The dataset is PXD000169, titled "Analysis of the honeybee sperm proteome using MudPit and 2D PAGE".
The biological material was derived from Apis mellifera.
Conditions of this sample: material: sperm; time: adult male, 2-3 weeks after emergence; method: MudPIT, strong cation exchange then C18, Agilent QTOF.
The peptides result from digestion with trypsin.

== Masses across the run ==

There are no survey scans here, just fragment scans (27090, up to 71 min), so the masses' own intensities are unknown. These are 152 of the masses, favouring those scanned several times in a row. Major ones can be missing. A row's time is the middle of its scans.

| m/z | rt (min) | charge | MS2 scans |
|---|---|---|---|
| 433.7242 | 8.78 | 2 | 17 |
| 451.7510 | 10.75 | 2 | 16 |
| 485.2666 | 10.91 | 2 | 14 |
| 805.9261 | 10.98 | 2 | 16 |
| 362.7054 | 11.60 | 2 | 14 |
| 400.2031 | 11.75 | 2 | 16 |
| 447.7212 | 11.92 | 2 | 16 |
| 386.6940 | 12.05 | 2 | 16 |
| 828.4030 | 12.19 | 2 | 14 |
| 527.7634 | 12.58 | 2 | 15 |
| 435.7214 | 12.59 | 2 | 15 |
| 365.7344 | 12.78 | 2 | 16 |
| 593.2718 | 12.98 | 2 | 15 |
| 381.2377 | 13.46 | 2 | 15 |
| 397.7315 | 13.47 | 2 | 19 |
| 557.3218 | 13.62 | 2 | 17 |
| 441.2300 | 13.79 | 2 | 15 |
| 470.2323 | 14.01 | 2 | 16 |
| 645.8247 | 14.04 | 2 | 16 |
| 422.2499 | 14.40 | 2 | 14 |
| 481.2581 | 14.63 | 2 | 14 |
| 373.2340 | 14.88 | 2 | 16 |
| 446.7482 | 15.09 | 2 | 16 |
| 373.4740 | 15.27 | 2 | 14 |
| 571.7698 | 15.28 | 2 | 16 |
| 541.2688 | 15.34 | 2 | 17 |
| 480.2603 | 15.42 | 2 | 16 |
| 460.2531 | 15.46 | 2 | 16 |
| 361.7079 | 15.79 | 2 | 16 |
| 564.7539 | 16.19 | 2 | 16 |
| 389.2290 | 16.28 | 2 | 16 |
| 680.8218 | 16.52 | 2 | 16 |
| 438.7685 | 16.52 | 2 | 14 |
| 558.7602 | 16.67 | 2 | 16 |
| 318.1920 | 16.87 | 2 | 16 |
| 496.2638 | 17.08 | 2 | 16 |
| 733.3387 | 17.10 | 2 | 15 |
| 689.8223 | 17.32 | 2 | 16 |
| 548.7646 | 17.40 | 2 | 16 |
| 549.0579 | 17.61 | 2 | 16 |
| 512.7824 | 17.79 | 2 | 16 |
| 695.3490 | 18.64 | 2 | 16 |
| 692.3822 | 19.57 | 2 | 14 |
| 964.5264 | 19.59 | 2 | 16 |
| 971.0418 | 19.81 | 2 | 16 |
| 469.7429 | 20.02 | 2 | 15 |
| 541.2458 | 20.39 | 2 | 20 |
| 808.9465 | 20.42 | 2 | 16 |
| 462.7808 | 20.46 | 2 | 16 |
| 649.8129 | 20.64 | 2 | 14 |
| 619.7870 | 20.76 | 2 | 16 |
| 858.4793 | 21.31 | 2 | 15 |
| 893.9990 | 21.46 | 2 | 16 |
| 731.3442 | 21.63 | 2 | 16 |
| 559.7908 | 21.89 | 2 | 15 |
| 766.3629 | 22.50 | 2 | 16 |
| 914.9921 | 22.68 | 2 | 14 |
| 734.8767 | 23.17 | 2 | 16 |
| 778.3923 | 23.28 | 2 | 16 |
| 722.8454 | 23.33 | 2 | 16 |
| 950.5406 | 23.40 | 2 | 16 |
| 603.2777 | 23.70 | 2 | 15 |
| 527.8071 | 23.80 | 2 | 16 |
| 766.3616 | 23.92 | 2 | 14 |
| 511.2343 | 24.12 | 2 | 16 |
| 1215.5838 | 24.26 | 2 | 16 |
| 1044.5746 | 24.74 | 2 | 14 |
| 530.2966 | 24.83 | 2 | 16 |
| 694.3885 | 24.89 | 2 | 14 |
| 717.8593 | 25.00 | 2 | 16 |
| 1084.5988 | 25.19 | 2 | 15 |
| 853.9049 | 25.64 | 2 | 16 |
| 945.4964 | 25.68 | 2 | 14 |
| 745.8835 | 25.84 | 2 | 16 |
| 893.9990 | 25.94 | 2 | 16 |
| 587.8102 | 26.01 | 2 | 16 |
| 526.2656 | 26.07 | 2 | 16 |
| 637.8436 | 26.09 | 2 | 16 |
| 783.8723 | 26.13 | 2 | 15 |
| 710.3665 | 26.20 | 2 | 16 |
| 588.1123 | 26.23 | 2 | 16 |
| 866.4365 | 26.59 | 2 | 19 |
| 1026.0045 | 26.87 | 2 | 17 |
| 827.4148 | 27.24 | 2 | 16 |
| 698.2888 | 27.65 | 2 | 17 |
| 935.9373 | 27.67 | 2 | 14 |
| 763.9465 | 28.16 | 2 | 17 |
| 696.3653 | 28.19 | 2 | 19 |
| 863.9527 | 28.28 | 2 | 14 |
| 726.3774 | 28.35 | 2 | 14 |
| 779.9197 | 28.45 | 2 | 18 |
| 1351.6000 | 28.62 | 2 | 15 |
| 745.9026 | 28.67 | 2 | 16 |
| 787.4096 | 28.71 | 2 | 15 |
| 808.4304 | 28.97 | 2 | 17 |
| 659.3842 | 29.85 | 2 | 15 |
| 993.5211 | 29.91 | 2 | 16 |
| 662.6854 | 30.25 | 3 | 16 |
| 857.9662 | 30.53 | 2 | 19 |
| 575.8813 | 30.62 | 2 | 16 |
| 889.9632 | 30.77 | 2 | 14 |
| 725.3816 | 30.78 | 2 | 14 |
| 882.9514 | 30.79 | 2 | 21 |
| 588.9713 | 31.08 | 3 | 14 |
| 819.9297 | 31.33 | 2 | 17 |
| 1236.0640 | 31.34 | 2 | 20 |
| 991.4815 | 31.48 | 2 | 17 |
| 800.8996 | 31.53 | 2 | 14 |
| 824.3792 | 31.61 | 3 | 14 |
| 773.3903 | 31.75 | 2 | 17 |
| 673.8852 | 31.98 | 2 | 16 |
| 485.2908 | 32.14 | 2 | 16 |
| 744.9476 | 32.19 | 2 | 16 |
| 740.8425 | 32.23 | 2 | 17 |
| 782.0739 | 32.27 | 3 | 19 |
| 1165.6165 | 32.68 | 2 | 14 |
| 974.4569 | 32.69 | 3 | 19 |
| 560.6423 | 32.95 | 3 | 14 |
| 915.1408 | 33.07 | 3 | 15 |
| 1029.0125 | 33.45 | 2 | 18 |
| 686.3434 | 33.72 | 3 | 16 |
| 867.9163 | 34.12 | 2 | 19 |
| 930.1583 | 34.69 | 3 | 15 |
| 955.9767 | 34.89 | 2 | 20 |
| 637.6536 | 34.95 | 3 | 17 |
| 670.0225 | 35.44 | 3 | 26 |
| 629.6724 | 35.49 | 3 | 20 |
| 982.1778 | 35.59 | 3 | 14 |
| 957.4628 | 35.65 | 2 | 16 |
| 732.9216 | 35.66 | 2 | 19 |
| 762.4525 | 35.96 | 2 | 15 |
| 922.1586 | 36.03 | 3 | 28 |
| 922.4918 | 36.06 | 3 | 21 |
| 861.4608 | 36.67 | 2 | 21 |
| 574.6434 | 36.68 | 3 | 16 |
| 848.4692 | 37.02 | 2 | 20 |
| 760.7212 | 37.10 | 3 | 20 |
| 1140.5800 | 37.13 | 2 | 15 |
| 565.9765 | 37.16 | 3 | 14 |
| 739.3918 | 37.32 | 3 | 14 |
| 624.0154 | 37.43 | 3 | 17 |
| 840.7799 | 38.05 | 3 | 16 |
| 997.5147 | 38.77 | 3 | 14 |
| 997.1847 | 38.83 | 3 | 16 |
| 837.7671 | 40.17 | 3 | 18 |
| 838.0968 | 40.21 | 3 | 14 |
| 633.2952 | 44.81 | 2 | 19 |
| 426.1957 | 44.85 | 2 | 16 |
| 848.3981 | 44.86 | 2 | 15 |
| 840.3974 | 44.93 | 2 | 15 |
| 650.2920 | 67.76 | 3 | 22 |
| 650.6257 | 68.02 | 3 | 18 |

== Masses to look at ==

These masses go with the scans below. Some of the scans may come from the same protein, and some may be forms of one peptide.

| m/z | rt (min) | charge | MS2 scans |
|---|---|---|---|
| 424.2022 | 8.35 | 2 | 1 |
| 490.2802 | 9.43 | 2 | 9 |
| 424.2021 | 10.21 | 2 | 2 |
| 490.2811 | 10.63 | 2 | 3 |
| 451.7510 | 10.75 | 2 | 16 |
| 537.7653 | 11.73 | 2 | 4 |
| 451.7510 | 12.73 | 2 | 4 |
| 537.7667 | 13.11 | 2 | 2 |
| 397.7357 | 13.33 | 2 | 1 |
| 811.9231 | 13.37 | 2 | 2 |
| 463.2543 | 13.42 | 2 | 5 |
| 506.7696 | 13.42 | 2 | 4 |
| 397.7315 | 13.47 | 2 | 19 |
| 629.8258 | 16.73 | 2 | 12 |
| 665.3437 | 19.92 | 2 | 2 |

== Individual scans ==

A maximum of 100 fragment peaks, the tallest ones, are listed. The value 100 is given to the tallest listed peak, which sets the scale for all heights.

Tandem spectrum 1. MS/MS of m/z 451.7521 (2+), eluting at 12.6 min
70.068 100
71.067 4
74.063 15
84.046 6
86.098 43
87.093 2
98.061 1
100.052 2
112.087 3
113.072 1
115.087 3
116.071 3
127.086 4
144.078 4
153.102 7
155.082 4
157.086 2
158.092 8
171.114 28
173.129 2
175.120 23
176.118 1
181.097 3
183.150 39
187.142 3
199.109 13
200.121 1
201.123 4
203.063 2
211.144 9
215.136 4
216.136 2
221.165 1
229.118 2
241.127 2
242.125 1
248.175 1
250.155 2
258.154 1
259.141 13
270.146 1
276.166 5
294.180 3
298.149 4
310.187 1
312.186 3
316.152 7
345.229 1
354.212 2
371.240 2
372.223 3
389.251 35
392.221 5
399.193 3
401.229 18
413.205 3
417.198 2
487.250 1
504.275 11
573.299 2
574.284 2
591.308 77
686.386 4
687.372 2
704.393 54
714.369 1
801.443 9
Interpretation: TPLSDLTR
How sure: very high, 99%
What each peak is:
* 70.068 = Imm-P
* 74.063 = a1
* 86.098 = Imm-L/I
* 112.087 = Imm-R-NH3
* 158.092 = y1-NH3
* 171.114 = a2
* 173.129 = internal LS-CO
* 175.120 = y1
* 181.097 = b2-H2O
* 183.150 = internal PL-CO
* 187.142 = internal LT-CO
* 199.109 = b2
* 201.123 = internal LS
* 203.063 = internal SD
* 211.144 = internal PL
* 215.136 = internal LT
* 229.118 = internal DL
* 258.154 = y2-H2O
* 259.141 = y2-NH3
* 276.166 = y2
* 294.180 = b3-H2O
* 312.186 = b3
* 316.152 = internal LSD
* 371.240 = y3-H2O
* 372.223 = y3-NH3
* 389.251 = y3
* 392.221 = y7-H2O²⁺
* 401.229 = y7²⁺
* 413.205 = internal PLSD
* 417.198 = internal SDLT
* 487.250 = y4-NH3
* 504.275 = y4
* 573.299 = y5-H2O
* 574.284 = y5-NH3
* 591.308 = y5
* 686.386 = y6-H2O
* 687.372 = y6-NH3
* 704.393 = y6
* 801.443 = y7

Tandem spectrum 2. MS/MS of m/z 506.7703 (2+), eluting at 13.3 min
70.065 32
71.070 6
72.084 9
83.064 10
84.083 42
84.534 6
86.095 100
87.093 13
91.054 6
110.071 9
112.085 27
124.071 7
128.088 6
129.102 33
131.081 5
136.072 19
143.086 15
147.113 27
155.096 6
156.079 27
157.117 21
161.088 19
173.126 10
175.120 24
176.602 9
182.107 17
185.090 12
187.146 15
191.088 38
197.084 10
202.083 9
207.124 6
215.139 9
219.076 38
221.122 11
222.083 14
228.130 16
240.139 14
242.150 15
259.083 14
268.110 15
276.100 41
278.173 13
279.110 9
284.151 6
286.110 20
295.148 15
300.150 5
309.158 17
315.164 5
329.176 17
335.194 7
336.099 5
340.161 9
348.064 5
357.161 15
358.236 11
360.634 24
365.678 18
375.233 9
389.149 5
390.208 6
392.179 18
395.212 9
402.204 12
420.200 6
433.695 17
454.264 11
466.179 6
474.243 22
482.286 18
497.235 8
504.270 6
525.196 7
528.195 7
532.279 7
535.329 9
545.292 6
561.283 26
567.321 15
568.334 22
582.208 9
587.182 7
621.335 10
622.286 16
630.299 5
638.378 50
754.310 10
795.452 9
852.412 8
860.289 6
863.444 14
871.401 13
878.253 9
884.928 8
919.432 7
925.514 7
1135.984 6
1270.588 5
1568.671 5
Interpretation: SMGVAIAAHR
How sure: very high, 99%
What each peak is:
* 72.084 = Imm-V
* 86.095 = Imm-L/I
* 110.071 = Imm-H
* 112.085 = Imm-R-NH3
* 175.120 = y1
* 191.088 = a2
* 219.076 = b2
* 276.100 = b3
* 295.148 = y2-NH3
* 357.161 = b4-H2O
* 454.264 = y4
* 567.321 = y5
* 621.335 = y6-NH3
* 638.378 = y6
* 925.514 = y9

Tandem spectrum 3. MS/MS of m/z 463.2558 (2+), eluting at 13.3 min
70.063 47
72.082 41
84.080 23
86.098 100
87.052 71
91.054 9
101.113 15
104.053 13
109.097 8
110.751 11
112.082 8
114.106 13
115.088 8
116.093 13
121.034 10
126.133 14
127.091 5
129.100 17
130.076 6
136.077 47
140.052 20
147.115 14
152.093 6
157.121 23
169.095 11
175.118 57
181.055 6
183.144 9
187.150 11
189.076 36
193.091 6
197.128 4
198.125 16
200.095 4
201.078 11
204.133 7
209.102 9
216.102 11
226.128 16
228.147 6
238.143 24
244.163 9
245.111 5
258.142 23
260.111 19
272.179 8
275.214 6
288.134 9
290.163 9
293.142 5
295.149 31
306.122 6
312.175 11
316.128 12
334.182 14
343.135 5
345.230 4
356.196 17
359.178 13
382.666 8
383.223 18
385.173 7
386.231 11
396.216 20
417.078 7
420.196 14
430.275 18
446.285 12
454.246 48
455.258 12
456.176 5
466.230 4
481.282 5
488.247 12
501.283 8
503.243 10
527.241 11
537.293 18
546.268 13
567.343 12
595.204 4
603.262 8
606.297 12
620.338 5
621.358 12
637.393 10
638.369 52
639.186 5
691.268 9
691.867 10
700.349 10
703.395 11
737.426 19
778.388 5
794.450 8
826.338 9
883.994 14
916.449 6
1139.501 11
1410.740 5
Compared with scan 2, the neutral mass is about 87.03 Da lighter. Shared peaks include scan 2's y1 and y6. Shifted by that mass: scan 2's b3 to 189.076 (b2 here).
Interpretation: MGVAIAAHR
How sure: very high, 99%
What each peak is:
* 72.082 = Imm-V
* 86.098 = Imm-L/I
* 104.053 = Imm-M
* 175.118 = y1
* 189.076 = b2
* 288.134 = b3
* 295.149 = y2-NH3
* 312.175 = y2
* 359.178 = b4
* 383.223 = y3
* 454.246 = y4
* 567.343 = y5
* 621.358 = y6-NH3
* 638.369 = y6
* 737.426 = y7
* 794.450 = y8

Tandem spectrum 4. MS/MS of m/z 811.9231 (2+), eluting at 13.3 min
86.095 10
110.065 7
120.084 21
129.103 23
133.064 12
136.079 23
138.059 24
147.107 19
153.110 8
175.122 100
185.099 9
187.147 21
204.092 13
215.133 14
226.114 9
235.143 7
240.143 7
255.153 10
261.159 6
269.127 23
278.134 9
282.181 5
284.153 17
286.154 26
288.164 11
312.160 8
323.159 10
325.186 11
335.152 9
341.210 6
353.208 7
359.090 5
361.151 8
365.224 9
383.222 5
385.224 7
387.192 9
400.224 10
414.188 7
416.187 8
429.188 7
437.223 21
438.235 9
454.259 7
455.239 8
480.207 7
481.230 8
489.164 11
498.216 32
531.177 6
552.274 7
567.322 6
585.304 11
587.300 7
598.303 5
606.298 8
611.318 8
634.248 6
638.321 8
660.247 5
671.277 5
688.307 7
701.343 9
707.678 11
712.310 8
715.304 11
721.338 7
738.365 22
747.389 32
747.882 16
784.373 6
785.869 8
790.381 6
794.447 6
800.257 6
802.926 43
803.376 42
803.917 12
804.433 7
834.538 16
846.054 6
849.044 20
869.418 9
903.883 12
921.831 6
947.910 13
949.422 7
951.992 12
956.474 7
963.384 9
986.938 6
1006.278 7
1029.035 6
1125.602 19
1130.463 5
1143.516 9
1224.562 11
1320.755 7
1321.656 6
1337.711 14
Against scan 2, this peptide measures about 610.31 Da heavier. Recurring here: that scan's y1, y4 and y5.
Interpretation: ERPDLSMGVAIAAHR
How sure: very high, 99%
What each peak is:
* 86.095 = Imm-L/I
* 175.122 = y1
* 269.127 = b2-NH3
* 286.154 = b2
* 383.222 = y3
* 437.223 = y4-NH3
* 454.259 = y4
* 480.207 = b4-H2O
* 498.216 = b4
* 567.322 = y5
* 585.304 = b11²⁺
* 611.318 = b5
* 747.389 = y14²⁺
* 747.882 = y14²⁺ isotope
* 794.447 = y8
* 802.926 = parent-H2O²⁺
* 1125.602 = y11
* 1337.711 = y13

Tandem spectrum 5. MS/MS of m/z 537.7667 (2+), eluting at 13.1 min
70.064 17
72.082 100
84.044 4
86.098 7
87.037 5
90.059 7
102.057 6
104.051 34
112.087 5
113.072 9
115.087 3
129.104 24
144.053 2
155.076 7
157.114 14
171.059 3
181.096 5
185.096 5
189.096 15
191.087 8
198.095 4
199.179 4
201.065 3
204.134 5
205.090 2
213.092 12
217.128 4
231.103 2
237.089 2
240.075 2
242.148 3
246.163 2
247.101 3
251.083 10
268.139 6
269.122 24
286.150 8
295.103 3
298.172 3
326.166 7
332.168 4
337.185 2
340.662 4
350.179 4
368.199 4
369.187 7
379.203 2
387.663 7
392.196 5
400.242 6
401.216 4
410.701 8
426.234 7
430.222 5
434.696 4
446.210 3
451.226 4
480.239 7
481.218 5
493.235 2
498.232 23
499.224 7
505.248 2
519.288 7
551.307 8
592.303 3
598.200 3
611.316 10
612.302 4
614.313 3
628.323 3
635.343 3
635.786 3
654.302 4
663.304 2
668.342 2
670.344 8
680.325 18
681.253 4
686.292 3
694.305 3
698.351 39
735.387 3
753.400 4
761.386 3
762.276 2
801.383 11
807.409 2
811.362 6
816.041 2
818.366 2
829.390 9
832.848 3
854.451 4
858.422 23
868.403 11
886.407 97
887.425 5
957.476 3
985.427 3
Interpretation: ERPDLSMGVA
How sure: very high, 99%
What each peak is:
* 70.064 = Imm-P
* 72.082 = Imm-V
* 84.044 = Imm-E-H2O
* 86.098 = Imm-L/I
* 102.057 = a1
* 104.051 = Imm-M
* 112.087 = Imm-R-NH3
* 185.096 = internal PD-CO
* 213.092 = internal PD
* 268.139 = b2-H2O
* 269.122 = b2-NH3
* 286.150 = b2
* 326.166 = internal PDL
* 332.168 = internal LSM
* 369.187 = internal RPD
* 434.696 = b8-H2O²⁺
* 446.210 = y5-H2O
* 493.235 = b9²⁺
* 498.232 = b4
* 611.316 = b5
* 670.344 = a6
* 680.325 = b6-H2O
* 698.351 = b6
* 801.383 = a7
* 811.362 = b7-H2O
* 829.390 = b7
* 858.422 = a8
* 868.403 = b8-H2O
* 886.407 = b8
* 887.425 = b8 isotope

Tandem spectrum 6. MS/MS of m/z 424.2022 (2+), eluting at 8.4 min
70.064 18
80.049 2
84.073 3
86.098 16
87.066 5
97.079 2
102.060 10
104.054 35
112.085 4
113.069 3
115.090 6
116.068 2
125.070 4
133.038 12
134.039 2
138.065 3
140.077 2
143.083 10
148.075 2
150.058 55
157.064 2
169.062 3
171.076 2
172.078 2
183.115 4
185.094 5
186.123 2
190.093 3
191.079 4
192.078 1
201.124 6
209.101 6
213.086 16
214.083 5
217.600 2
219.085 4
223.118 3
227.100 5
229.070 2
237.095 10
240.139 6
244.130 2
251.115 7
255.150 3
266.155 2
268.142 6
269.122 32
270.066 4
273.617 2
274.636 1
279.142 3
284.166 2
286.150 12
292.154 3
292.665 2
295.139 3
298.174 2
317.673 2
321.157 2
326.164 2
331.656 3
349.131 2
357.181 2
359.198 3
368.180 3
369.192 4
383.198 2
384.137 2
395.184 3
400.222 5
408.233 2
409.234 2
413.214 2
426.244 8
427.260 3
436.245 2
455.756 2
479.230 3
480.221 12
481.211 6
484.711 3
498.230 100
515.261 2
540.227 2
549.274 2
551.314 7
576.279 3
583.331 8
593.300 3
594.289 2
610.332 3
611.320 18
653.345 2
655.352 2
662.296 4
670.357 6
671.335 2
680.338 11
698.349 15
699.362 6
Relative to scan 5, the neutral mass is about 227.13 Da lighter. The peaks in common include scan 5's b2, b4, b5 and b6.
Interpretation: ERPDLSM
How sure: very high, 98%
What each peak is:
* 70.064 = Imm-P
* 86.098 = Imm-L/I
* 104.054 = Imm-M
* 112.085 = Imm-R-NH3
* 150.058 = y1
* 183.115 = internal LS-H2O
* 185.094 = internal PD-CO
* 201.124 = internal LS
* 213.086 = internal PD
* 219.085 = y2-H2O
* 237.095 = y2
* 268.142 = b2-H2O
* 269.122 = b2-NH3
* 286.150 = b2
* 369.192 = internal RPD
* 383.198 = b3
* 480.221 = b4-H2O
* 481.211 = b4-NH3
* 498.230 = b4
* 593.300 = b5-H2O
* 594.289 = b5-NH3
* 611.320 = b5
* 670.357 = a6
* 680.338 = b6-H2O
* 698.349 = b6
* 699.362 = b6 isotope

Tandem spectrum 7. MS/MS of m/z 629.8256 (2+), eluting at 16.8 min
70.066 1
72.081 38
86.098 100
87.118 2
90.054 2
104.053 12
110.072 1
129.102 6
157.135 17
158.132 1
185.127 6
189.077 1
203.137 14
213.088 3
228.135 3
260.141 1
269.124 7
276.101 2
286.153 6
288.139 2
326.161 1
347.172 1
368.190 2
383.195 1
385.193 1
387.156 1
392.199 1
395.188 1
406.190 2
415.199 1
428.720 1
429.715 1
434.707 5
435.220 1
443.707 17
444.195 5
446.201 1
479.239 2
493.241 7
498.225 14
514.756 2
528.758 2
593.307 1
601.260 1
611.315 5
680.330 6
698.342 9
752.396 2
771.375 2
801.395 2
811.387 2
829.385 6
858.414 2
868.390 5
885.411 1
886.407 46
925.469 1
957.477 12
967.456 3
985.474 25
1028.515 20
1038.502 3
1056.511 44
Compared with scan 5, the neutral mass is about 184.12 Da heavier. The peaks in common include that scan's b2, b4, b5, b6, b7, b8 and b9²⁺.
Interpretation: ERPDLSMGVAIA
How sure: very high, 99%
What each peak is:
* 70.066 = Imm-P
* 72.081 = Imm-V
* 86.098 = Imm-L/I
* 90.054 = y1
* 104.053 = Imm-M
* 185.127 = y2-H2O
* 203.137 = y2
* 213.088 = internal PD
* 228.135 = internal GVA
* 269.124 = b2-NH3
* 276.101 = internal SMG
* 286.153 = b2
* 288.139 = internal MGV
* 383.195 = b3
* 406.190 = b7-H2O²⁺
* 415.199 = b7²⁺
* 434.707 = b8-H2O²⁺
* 443.707 = b8²⁺
* 493.241 = b9²⁺
* 498.225 = b4
* 528.758 = b10²⁺
* 593.307 = b5-H2O
* 601.260 = internal PDLSMG
* 611.315 = b5
* 680.330 = b6-H2O
* 698.342 = b6
* 801.395 = a7
* 811.387 = b7-H2O
* 829.385 = b7
* 858.414 = a8
* 868.390 = b8-H2O
* 886.407 = b8
* 957.477 = a9
* 967.456 = b9-H2O
* 985.474 = b9
* 1028.515 = a10
* 1038.502 = b10-H2O
* 1056.511 = b10

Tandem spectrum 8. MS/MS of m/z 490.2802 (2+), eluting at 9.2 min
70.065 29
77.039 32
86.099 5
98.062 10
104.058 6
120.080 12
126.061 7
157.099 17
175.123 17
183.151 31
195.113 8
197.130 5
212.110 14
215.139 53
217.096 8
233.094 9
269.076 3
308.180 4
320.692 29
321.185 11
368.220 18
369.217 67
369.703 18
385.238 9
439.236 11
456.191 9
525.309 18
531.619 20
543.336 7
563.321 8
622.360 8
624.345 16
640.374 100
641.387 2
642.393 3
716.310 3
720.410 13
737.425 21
Interpretation: EIPPSAPLR
How sure: very high, 99%
What each peak is:
* 70.065 = Imm-P
* 86.099 = Imm-L/I
* 175.123 = y1
* 195.113 = internal PP
* 215.139 = a2
* 320.692 = y6²⁺
* 368.220 = y3-NH3
* 369.217 = y7²⁺
* 525.309 = y5-H2O
* 543.336 = y5
* 563.321 = internal PPSAPL
* 622.360 = y6-H2O
* 640.374 = y6
* 641.387 = y6 isotope
* 720.410 = y7-NH3
* 737.425 = y7

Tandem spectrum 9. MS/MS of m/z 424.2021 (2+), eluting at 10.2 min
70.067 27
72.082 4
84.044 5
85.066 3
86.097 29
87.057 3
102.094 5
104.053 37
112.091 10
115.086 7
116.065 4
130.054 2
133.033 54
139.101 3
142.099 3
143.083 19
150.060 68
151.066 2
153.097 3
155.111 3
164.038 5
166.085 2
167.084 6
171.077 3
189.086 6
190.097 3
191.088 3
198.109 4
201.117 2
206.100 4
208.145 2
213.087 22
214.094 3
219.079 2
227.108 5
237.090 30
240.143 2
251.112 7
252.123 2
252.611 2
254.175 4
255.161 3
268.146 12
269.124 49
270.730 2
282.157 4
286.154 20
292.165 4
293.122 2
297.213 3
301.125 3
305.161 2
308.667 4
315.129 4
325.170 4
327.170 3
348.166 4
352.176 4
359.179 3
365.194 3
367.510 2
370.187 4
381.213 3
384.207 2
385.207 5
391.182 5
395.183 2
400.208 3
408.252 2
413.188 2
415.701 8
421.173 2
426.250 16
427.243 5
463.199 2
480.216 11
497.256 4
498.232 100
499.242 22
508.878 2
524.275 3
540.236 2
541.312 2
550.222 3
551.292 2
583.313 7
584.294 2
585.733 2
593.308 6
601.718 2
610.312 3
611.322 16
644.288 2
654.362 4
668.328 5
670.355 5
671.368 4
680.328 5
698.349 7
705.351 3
The same precursor as scan 6, but 2 min later. Recurring here: scan 6's b2, b4, b5, b6, y1 and y2.
Interpretation: ERPDLSM
How sure: high, 95%
What each peak is:
* 70.067 = Imm-P
* 84.044 = Imm-E-H2O
* 86.097 = Imm-L/I
* 104.053 = Imm-M
* 150.060 = y1
* 151.066 = y1 isotope
* 213.087 = internal PD
* 214.094 = internal PD isotope
* 219.079 = y2-H2O
* 237.090 = y2
* 268.146 = b2-H2O
* 269.124 = b2-NH3
* 286.154 = b2
* 365.194 = b3-H2O
* 415.701 = parent-NH3²⁺
* 480.216 = b4-H2O
* 498.232 = b4
* 499.242 = b4 isotope
* 593.308 = b5-H2O
* 611.322 = b5
* 670.355 = a6
* 671.368 = a6 isotope
* 680.328 = b6-H2O
* 698.349 = b6

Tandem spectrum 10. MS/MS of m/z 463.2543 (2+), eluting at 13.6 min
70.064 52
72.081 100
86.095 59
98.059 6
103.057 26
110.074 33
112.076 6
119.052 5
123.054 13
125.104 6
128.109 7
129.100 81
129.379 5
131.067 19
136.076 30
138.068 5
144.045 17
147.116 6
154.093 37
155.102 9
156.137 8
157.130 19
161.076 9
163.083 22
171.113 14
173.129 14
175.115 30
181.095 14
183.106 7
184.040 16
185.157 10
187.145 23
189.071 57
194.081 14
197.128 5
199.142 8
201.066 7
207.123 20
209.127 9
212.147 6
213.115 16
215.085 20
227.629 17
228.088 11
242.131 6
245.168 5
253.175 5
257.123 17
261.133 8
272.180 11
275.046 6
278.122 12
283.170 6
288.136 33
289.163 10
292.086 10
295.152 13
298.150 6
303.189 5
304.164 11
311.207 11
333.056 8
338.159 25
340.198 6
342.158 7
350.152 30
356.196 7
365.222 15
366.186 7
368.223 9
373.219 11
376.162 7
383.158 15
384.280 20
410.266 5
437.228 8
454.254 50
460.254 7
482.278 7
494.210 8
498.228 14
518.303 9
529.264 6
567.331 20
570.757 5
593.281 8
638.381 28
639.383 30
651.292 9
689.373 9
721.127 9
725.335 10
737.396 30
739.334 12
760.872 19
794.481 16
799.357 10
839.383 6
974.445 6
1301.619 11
The same precursor as scan 3 and at about the same time. Recurring here: that scan's b2, b3, y1, y4, y5 and y6.
Interpretation: MGVAIAAHR
How sure: very high, 99%
What each peak is:
* 72.081 = Imm-V
* 86.095 = Imm-L/I
* 110.074 = Imm-H
* 161.076 = a2
* 175.115 = y1
* 189.071 = b2
* 227.629 = y4²⁺
* 288.136 = b3
* 295.152 = y2-NH3
* 366.186 = y3-NH3
* 437.228 = y4-NH3
* 454.254 = y4
* 567.331 = y5
* 638.381 = y6
* 794.481 = y8

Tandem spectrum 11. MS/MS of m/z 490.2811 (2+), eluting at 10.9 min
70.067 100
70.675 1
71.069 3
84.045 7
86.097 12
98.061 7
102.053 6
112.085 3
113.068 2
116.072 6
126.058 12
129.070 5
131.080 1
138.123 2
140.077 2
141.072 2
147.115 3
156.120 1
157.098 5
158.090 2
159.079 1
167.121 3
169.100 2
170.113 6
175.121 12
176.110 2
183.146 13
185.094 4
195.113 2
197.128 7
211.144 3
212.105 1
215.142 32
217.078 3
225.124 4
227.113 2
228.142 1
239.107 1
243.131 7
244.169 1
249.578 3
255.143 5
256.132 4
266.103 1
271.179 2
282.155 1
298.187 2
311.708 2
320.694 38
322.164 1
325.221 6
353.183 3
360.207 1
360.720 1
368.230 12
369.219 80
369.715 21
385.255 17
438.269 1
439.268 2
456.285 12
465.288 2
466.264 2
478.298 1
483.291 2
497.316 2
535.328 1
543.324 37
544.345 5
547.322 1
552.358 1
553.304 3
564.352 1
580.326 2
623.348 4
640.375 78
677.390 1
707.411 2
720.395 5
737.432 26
Same precursor as scan 8, but 2 min later. Recurring here: that scan's y1, y5, y6, y6²⁺, y7 and y7²⁺.
Interpretation: EIPPSAPLR
How sure: very high, 99%
What each peak is:
* 70.067 = Imm-P
* 71.069 = Imm-P isotope
* 84.045 = Imm-E-H2O
* 86.097 = Imm-L/I
* 102.053 = a1
* 112.085 = Imm-R-NH3
* 131.080 = internal SA-CO
* 157.098 = internal PS-CO
* 158.090 = y1-NH3
* 159.079 = internal SA
* 167.121 = internal PP-CO
* 169.100 = internal AP
* 175.121 = y1
* 183.146 = internal IP-CO
* 185.094 = internal PS
* 195.113 = internal PP
* 211.144 = internal IP
* 215.142 = a2
* 225.124 = b2-H2O
* 243.131 = b2
* 256.132 = internal PSA
* 271.179 = y2-NH3
* 320.694 = y6²⁺
* 353.183 = internal PPSA
* 360.207 = y7-H2O²⁺
* 368.230 = y3-NH3
* 369.219 = y7²⁺
* 369.715 = y7²⁺ isotope
* 385.255 = y3
* 439.268 = y4-NH3
* 456.285 = y4
* 466.264 = internal PSAPL
* 543.324 = y5
* 623.348 = y6-NH3
* 640.375 = y6
* 720.395 = y7-NH3
* 737.432 = y7

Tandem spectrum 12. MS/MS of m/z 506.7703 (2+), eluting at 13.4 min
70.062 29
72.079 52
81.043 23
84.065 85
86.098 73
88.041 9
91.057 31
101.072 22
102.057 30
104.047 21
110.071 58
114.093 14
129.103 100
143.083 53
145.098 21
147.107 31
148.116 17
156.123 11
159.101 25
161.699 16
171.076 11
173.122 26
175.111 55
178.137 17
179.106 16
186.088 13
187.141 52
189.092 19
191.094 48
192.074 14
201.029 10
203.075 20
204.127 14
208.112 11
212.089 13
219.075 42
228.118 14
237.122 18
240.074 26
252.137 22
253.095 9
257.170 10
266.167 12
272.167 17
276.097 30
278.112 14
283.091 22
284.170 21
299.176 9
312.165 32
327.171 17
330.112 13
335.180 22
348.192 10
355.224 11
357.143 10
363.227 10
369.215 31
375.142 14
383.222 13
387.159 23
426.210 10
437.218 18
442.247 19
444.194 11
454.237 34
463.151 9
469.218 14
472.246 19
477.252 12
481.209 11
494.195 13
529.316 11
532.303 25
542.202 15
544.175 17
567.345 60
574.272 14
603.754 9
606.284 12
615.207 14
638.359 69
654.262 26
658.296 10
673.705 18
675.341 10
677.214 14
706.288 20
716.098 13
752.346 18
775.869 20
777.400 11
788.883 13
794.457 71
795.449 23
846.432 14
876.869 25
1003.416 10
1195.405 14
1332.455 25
Compared with scan 3, the neutral mass is about 87.03 Da heavier. The peaks in common include scan 3's y3, y4, y5, y6 and y8. Moved by the same mass: scan 3's b2 to 276.097 (b3 here).
Interpretation: SMGVAIAAHR
How sure: very high, 99%
What each peak is:
* 72.079 = Imm-V
* 86.098 = Imm-L/I
* 110.071 = Imm-H
* 175.111 = y1
* 219.075 = b2
* 276.097 = b3
* 284.170 = y5²⁺
* 312.165 = y2
* 355.224 = internal VAIA
* 357.143 = b4-H2O
* 369.215 = y7²⁺
* 383.222 = y3
* 437.218 = y4-NH3
* 454.237 = y4
* 567.345 = y5
* 638.359 = y6
* 777.400 = y8-NH3
* 794.457 = y8
* 795.449 = y8 isotope

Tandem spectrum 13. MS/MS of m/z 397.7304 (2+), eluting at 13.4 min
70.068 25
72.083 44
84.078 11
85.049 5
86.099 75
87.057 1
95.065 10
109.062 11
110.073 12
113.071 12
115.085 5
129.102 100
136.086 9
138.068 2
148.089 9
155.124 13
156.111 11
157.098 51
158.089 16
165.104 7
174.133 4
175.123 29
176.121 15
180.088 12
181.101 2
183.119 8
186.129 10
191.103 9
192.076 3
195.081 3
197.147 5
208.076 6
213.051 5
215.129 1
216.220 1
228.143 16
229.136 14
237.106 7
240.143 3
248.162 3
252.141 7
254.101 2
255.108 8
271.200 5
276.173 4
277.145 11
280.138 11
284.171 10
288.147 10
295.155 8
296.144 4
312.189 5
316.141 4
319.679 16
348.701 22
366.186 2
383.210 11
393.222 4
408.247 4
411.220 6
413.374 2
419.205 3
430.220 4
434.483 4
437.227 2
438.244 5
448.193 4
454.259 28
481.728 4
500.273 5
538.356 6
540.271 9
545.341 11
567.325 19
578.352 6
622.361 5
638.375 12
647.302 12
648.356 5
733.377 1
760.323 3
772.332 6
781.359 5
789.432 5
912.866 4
Compared with scan 10, this peptide measures about 131.05 Da lighter. Shared peaks include that scan's y4, y5 and y6.
Interpretation: GVAIAAHR
How sure: high, 90%
What each peak is:
* 72.083 = Imm-V
* 86.099 = Imm-L/I
* 110.073 = Imm-H
* 129.102 = a2
* 157.098 = b2
* 158.089 = y1-NH3
* 175.123 = y1
* 228.143 = b3
* 280.138 = internal AAH
* 284.171 = y5²⁺
* 295.155 = y2-NH3
* 312.189 = y2
* 319.679 = y6²⁺
* 366.186 = y3-NH3
* 383.210 = y3
* 393.222 = internal IAAH
* 437.227 = y4-NH3
* 454.259 = y4
* 567.325 = y5
* 638.375 = y6

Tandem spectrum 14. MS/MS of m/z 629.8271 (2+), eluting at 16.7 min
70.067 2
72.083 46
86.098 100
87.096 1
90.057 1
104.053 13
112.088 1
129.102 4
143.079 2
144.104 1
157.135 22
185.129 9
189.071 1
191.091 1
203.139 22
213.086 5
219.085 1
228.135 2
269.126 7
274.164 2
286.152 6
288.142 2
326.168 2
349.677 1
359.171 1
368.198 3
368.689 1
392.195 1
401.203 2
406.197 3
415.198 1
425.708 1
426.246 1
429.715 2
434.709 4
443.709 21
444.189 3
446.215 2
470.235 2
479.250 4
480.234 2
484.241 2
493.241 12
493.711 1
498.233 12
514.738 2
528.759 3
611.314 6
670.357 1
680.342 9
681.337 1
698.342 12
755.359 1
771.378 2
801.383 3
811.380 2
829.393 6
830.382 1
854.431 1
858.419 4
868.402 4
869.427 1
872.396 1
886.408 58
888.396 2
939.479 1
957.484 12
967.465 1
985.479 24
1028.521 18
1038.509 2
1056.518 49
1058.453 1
The same precursor as scan 7 and at about the same time. Shared peaks include scan 7's b8, b8²⁺, b9, b9²⁺, b10, b10²⁺, y1 and y2.
Interpretation: ERPDLSMGVAIA
How sure: very high, 99%
What each peak is:
* 70.067 = Imm-P
* 72.083 = Imm-V
* 86.098 = Imm-L/I
* 90.057 = y1
* 104.053 = Imm-M
* 112.088 = Imm-R-NH3
* 185.129 = y2-H2O
* 189.071 = internal MG
* 203.139 = y2
* 213.086 = internal PD
* 228.135 = internal GVA
* 269.126 = b2-NH3
* 286.152 = b2
* 288.142 = internal MGV
* 326.168 = internal PDL
* 349.677 = b6²⁺
* 359.171 = internal MGVA
* 406.197 = b7-H2O²⁺
* 415.198 = b7²⁺
* 434.709 = b8-H2O²⁺
* 443.709 = b8²⁺
* 470.235 = a4
* 484.241 = b9-H2O²⁺
* 493.241 = b9²⁺
* 498.233 = b4
* 528.759 = b10²⁺
* 611.314 = b5
* 670.357 = a6
* 680.342 = b6-H2O
* 681.337 = b6-H2O isotope
* 698.342 = b6
* 801.383 = a7
* 811.380 = b7-H2O
* 829.393 = b7
* 858.419 = a8
* 868.402 = b8-H2O
* 886.408 = b8
* 957.484 = a9
* 967.465 = b9-H2O
* 985.479 = b9
* 1028.521 = a10
* 1038.509 = b10-H2O
* 1056.518 = b10

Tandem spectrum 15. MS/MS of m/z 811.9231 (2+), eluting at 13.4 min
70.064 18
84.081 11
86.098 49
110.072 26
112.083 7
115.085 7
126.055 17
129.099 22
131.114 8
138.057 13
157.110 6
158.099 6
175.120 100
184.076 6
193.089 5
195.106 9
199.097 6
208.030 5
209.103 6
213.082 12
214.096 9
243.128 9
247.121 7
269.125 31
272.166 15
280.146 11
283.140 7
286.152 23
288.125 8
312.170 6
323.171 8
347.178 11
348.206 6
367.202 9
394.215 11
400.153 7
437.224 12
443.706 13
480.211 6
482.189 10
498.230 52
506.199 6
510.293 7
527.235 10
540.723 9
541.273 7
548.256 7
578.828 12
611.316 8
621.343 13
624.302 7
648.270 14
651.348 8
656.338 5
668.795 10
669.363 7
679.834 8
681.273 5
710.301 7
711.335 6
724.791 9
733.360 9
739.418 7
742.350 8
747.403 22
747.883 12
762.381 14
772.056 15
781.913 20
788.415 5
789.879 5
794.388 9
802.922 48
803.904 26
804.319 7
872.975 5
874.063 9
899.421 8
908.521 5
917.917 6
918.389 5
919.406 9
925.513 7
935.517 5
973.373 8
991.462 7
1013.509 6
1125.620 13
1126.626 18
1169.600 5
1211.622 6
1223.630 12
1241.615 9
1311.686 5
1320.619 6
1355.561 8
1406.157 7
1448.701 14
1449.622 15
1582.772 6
The same precursor as scan 4 and at about the same time. Shared peaks include that scan's b2, b5, y1, y11 and y14²⁺.
Interpretation: ERPDLSMGVAIAAHR
How sure: very high, 99%
What each peak is:
* 70.064 = Imm-P
* 86.098 = Imm-L/I
* 110.072 = Imm-H
* 157.110 = y1-H2O
* 175.120 = y1
* 209.103 = internal AH
* 269.125 = b2-NH3
* 286.152 = b2
* 312.170 = y2
* 437.224 = y4-NH3
* 443.706 = b8²⁺
* 480.211 = b4-H2O
* 498.230 = b4
* 611.316 = b5
* 621.343 = y6-NH3
* 656.338 = b13²⁺
* 669.363 = y13²⁺
* 747.403 = y14²⁺
* 802.922 = parent-H2O²⁺
* 925.513 = y9
* 1125.620 = y11
* 1169.600 = b11
* 1223.630 = b12-NH3
* 1311.686 = b13
* 1448.701 = b14

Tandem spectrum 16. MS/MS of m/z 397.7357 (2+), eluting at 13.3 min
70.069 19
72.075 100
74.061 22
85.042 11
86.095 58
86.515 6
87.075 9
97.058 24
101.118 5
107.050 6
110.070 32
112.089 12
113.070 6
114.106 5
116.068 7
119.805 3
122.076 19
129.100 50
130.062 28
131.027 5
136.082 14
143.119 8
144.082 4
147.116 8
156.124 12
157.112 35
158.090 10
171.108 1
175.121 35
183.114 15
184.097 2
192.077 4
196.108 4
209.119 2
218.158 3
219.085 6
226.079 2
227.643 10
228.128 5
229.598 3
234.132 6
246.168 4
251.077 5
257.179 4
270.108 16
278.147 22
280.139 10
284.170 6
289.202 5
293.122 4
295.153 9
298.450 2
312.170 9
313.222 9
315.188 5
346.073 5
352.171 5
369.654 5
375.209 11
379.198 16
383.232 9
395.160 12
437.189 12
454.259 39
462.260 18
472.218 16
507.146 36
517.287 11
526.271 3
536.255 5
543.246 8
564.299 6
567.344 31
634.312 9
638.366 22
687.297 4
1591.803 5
The same precursor as scan 13 and at about the same time. Shared peaks include scan 13's y1, y4, y5²⁺ and y6.
Interpretation: GVAIAAHR
How sure: very high, 99%
What each peak is:
* 86.095 = Imm-L/I
* 110.070 = Imm-H
* 112.089 = Imm-R-NH3
* 129.100 = a2
* 158.090 = y1-NH3
* 175.121 = y1
* 228.128 = b3
* 280.139 = internal AAH
* 284.170 = y5²⁺
* 295.153 = y2-NH3
* 312.170 = y2
* 454.259 = y4
* 567.344 = y5
* 638.366 = y6

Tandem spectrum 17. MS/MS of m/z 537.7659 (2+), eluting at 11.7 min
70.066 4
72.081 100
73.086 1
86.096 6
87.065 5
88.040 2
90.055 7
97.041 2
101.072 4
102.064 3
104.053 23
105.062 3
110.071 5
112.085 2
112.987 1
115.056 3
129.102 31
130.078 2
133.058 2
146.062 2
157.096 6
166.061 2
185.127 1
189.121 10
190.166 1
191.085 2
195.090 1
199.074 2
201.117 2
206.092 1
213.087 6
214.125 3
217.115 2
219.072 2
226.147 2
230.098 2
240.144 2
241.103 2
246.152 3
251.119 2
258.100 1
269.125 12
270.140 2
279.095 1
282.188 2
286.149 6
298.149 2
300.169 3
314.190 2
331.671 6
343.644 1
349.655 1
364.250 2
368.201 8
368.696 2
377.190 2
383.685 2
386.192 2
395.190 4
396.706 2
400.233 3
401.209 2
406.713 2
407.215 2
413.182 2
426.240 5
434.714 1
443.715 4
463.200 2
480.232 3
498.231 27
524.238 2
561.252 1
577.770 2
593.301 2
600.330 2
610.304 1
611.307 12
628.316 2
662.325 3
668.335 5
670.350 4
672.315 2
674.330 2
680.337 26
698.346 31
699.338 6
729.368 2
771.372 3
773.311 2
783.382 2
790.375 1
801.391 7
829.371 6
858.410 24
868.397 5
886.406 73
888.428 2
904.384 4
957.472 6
Same precursor as scan 5. Shared peaks include scan 5's b2, b4, b5, b6, b7 and b8.
Interpretation: ERPDLSMGVA
How sure: very high, 99%
What each peak is:
* 70.066 = Imm-P
* 72.081 = Imm-V
* 73.086 = Imm-V isotope
* 86.096 = Imm-L/I
* 88.040 = Imm-D
* 90.055 = y1
* 104.053 = Imm-M
* 112.085 = Imm-R-NH3
* 129.102 = internal GV-CO
* 157.096 = internal GV
* 189.121 = y2
* 213.087 = internal PD
* 246.152 = y3
* 269.125 = b2-NH3
* 286.149 = b2
* 377.190 = y4
* 434.714 = b8-H2O²⁺
* 443.715 = b8²⁺
* 480.232 = b4-H2O
* 498.231 = b4
* 593.301 = b5-H2O
* 611.307 = b5
* 670.350 = a6
* 674.330 = y7-H2O
* 680.337 = b6-H2O
* 698.346 = b6
* 699.338 = b6 isotope
* 771.372 = y8-H2O
* 801.391 = a7
* 829.371 = b7
* 858.410 = a8
* 868.397 = b8-H2O
* 886.406 = b8

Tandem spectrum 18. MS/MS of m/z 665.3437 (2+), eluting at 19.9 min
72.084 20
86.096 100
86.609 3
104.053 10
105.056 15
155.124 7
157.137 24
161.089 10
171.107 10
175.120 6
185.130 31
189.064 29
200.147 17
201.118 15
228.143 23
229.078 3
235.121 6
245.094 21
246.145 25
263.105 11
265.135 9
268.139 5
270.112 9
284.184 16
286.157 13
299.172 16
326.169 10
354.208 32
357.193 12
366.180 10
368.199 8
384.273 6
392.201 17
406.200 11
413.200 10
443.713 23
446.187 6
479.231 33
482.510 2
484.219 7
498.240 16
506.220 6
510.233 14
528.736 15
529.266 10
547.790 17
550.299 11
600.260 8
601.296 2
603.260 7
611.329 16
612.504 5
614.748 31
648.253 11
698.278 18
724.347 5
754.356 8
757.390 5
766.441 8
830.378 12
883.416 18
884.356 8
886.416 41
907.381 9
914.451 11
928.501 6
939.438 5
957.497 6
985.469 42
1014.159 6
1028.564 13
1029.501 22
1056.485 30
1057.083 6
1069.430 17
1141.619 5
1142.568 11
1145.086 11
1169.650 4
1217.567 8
Relative to scan 14, this peptide measures about 71.03 Da heavier. Shared peaks include that scan's b2, b4, b8, b8²⁺ and b9. Shifted by that mass: that scan's y1 to 161.089 (y2 here).
Interpretation: ERPDLSMGVAIAA
How sure: very high, 99%
What each peak is:
* 72.084 = Imm-V
* 86.096 = Imm-L/I
* 104.053 = Imm-M
* 161.089 = y2
* 268.139 = b2-H2O
* 286.157 = b2
* 326.169 = internal PDL
* 366.180 = b3-NH3
* 406.200 = b7-H2O²⁺
* 443.713 = b8²⁺
* 484.219 = b9-H2O²⁺
* 498.240 = b4
* 611.329 = b5
* 886.416 = b8
* 957.497 = a9
* 985.469 = b9
* 1056.485 = b10
* 1141.619 = a11
* 1169.650 = b11

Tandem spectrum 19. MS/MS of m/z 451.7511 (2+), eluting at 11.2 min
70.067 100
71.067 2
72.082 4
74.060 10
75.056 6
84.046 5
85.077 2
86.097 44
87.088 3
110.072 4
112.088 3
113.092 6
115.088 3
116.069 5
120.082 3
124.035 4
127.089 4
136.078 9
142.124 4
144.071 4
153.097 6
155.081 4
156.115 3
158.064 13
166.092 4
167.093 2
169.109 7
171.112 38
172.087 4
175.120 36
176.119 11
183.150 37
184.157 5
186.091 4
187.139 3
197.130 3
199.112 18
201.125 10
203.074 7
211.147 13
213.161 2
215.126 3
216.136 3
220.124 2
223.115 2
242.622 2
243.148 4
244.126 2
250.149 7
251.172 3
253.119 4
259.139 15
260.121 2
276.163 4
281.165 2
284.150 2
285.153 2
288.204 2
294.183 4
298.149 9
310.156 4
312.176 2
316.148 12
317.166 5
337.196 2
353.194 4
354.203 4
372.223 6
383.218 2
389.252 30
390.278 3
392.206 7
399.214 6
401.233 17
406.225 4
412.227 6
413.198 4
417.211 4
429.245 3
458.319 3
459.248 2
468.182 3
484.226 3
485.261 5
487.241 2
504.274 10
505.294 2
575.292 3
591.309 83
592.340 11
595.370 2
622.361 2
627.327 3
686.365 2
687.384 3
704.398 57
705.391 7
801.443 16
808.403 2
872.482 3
The same precursor as scan 1. Shared peaks include that scan's y1, y2, y3, y4, y5, y6, y7 and y7²⁺.
Interpretation: TPLSDLTR
How sure: very high, 99%
What each peak is:
* 70.067 = Imm-P
* 74.060 = a1
* 86.097 = Imm-L/I
* 112.088 = Imm-R-NH3
* 171.112 = a2
* 175.120 = y1
* 183.150 = internal PL-CO
* 184.157 = internal PL-CO isotope
* 199.112 = b2
* 201.125 = internal LS
* 211.147 = internal PL
* 244.126 = y4-NH3²⁺
* 259.139 = y2-NH3
* 276.163 = y2
* 294.183 = b3-H2O
* 316.148 = internal LSD
* 372.223 = y3-NH3
* 389.252 = y3
* 399.214 = b4
* 401.233 = y7²⁺
* 413.198 = internal PLSD
* 487.241 = y4-NH3
* 504.274 = y4
* 591.309 = y5
* 627.327 = b6
* 686.365 = y6-H2O
* 687.384 = y6-NH3
* 704.398 = y6
* 705.391 = y6 isotope
* 801.443 = y7

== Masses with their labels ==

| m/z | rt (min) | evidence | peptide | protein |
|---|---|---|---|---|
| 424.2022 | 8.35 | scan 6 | ERPDLSM | Uncharacterized protein LOC102654799 (A0A7M7MWM1) |
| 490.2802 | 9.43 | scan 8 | EIPPSAPLR | Uncharacterized protein LOC102654799 (A0A7M7MWM1) |
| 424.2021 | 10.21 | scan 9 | ERPDLSM | Uncharacterized protein LOC102654799 (A0A7M7MWM1) |
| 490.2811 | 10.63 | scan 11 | EIPPSAPLR | Uncharacterized protein LOC102654799 (A0A7M7MWM1) |
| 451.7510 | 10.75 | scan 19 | TPLSDLTR | Uncharacterized protein LOC102654799 (A0A7M7MWM1) |
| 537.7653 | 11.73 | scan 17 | ERPDLSMGVA | Uncharacterized protein LOC102654799 (A0A7M7MWM1) |
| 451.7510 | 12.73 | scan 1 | TPLSDLTR | Uncharacterized protein LOC102654799 (A0A7M7MWM1) |
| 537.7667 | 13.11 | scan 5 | ERPDLSMGVA | Uncharacterized protein LOC102654799 (A0A7M7MWM1) |
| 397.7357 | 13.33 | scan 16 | GVAIAAHR | Uncharacterized protein LOC102654799 (A0A7M7MWM1) |
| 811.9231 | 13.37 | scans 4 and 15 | ERPDLSMGVAIAAHR | Uncharacterized protein LOC102654799 (A0A7M7MWM1) |
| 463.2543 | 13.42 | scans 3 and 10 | MGVAIAAHR | Uncharacterized protein LOC102654799 (A0A7M7MWM1) |
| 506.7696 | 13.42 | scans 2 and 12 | SMGVAIAAHR | Uncharacterized protein LOC102654799 (A0A7M7MWM1) |
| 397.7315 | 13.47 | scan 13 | GVAIAAHR | Uncharacterized protein LOC102654799 (A0A7M7MWM1) |
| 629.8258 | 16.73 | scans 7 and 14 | ERPDLSMGVAIA | Uncharacterized protein LOC102654799 (A0A7M7MWM1) |
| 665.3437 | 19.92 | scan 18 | ERPDLSMGVAIAA | Uncharacterized protein LOC102654799 (A0A7M7MWM1) |

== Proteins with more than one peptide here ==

- Scans 1, 2, 3, 4, 5, 6, 7, 8, 9, 10, 11, 12, 13, 14, 15, 16, 17, 18 and 19: 10 peptides of Uncharacterized protein LOC102654799 (LOC102654799, A0A7M7MWM1). These scans cover residues 72-88 and 92-106 of its 163 residues.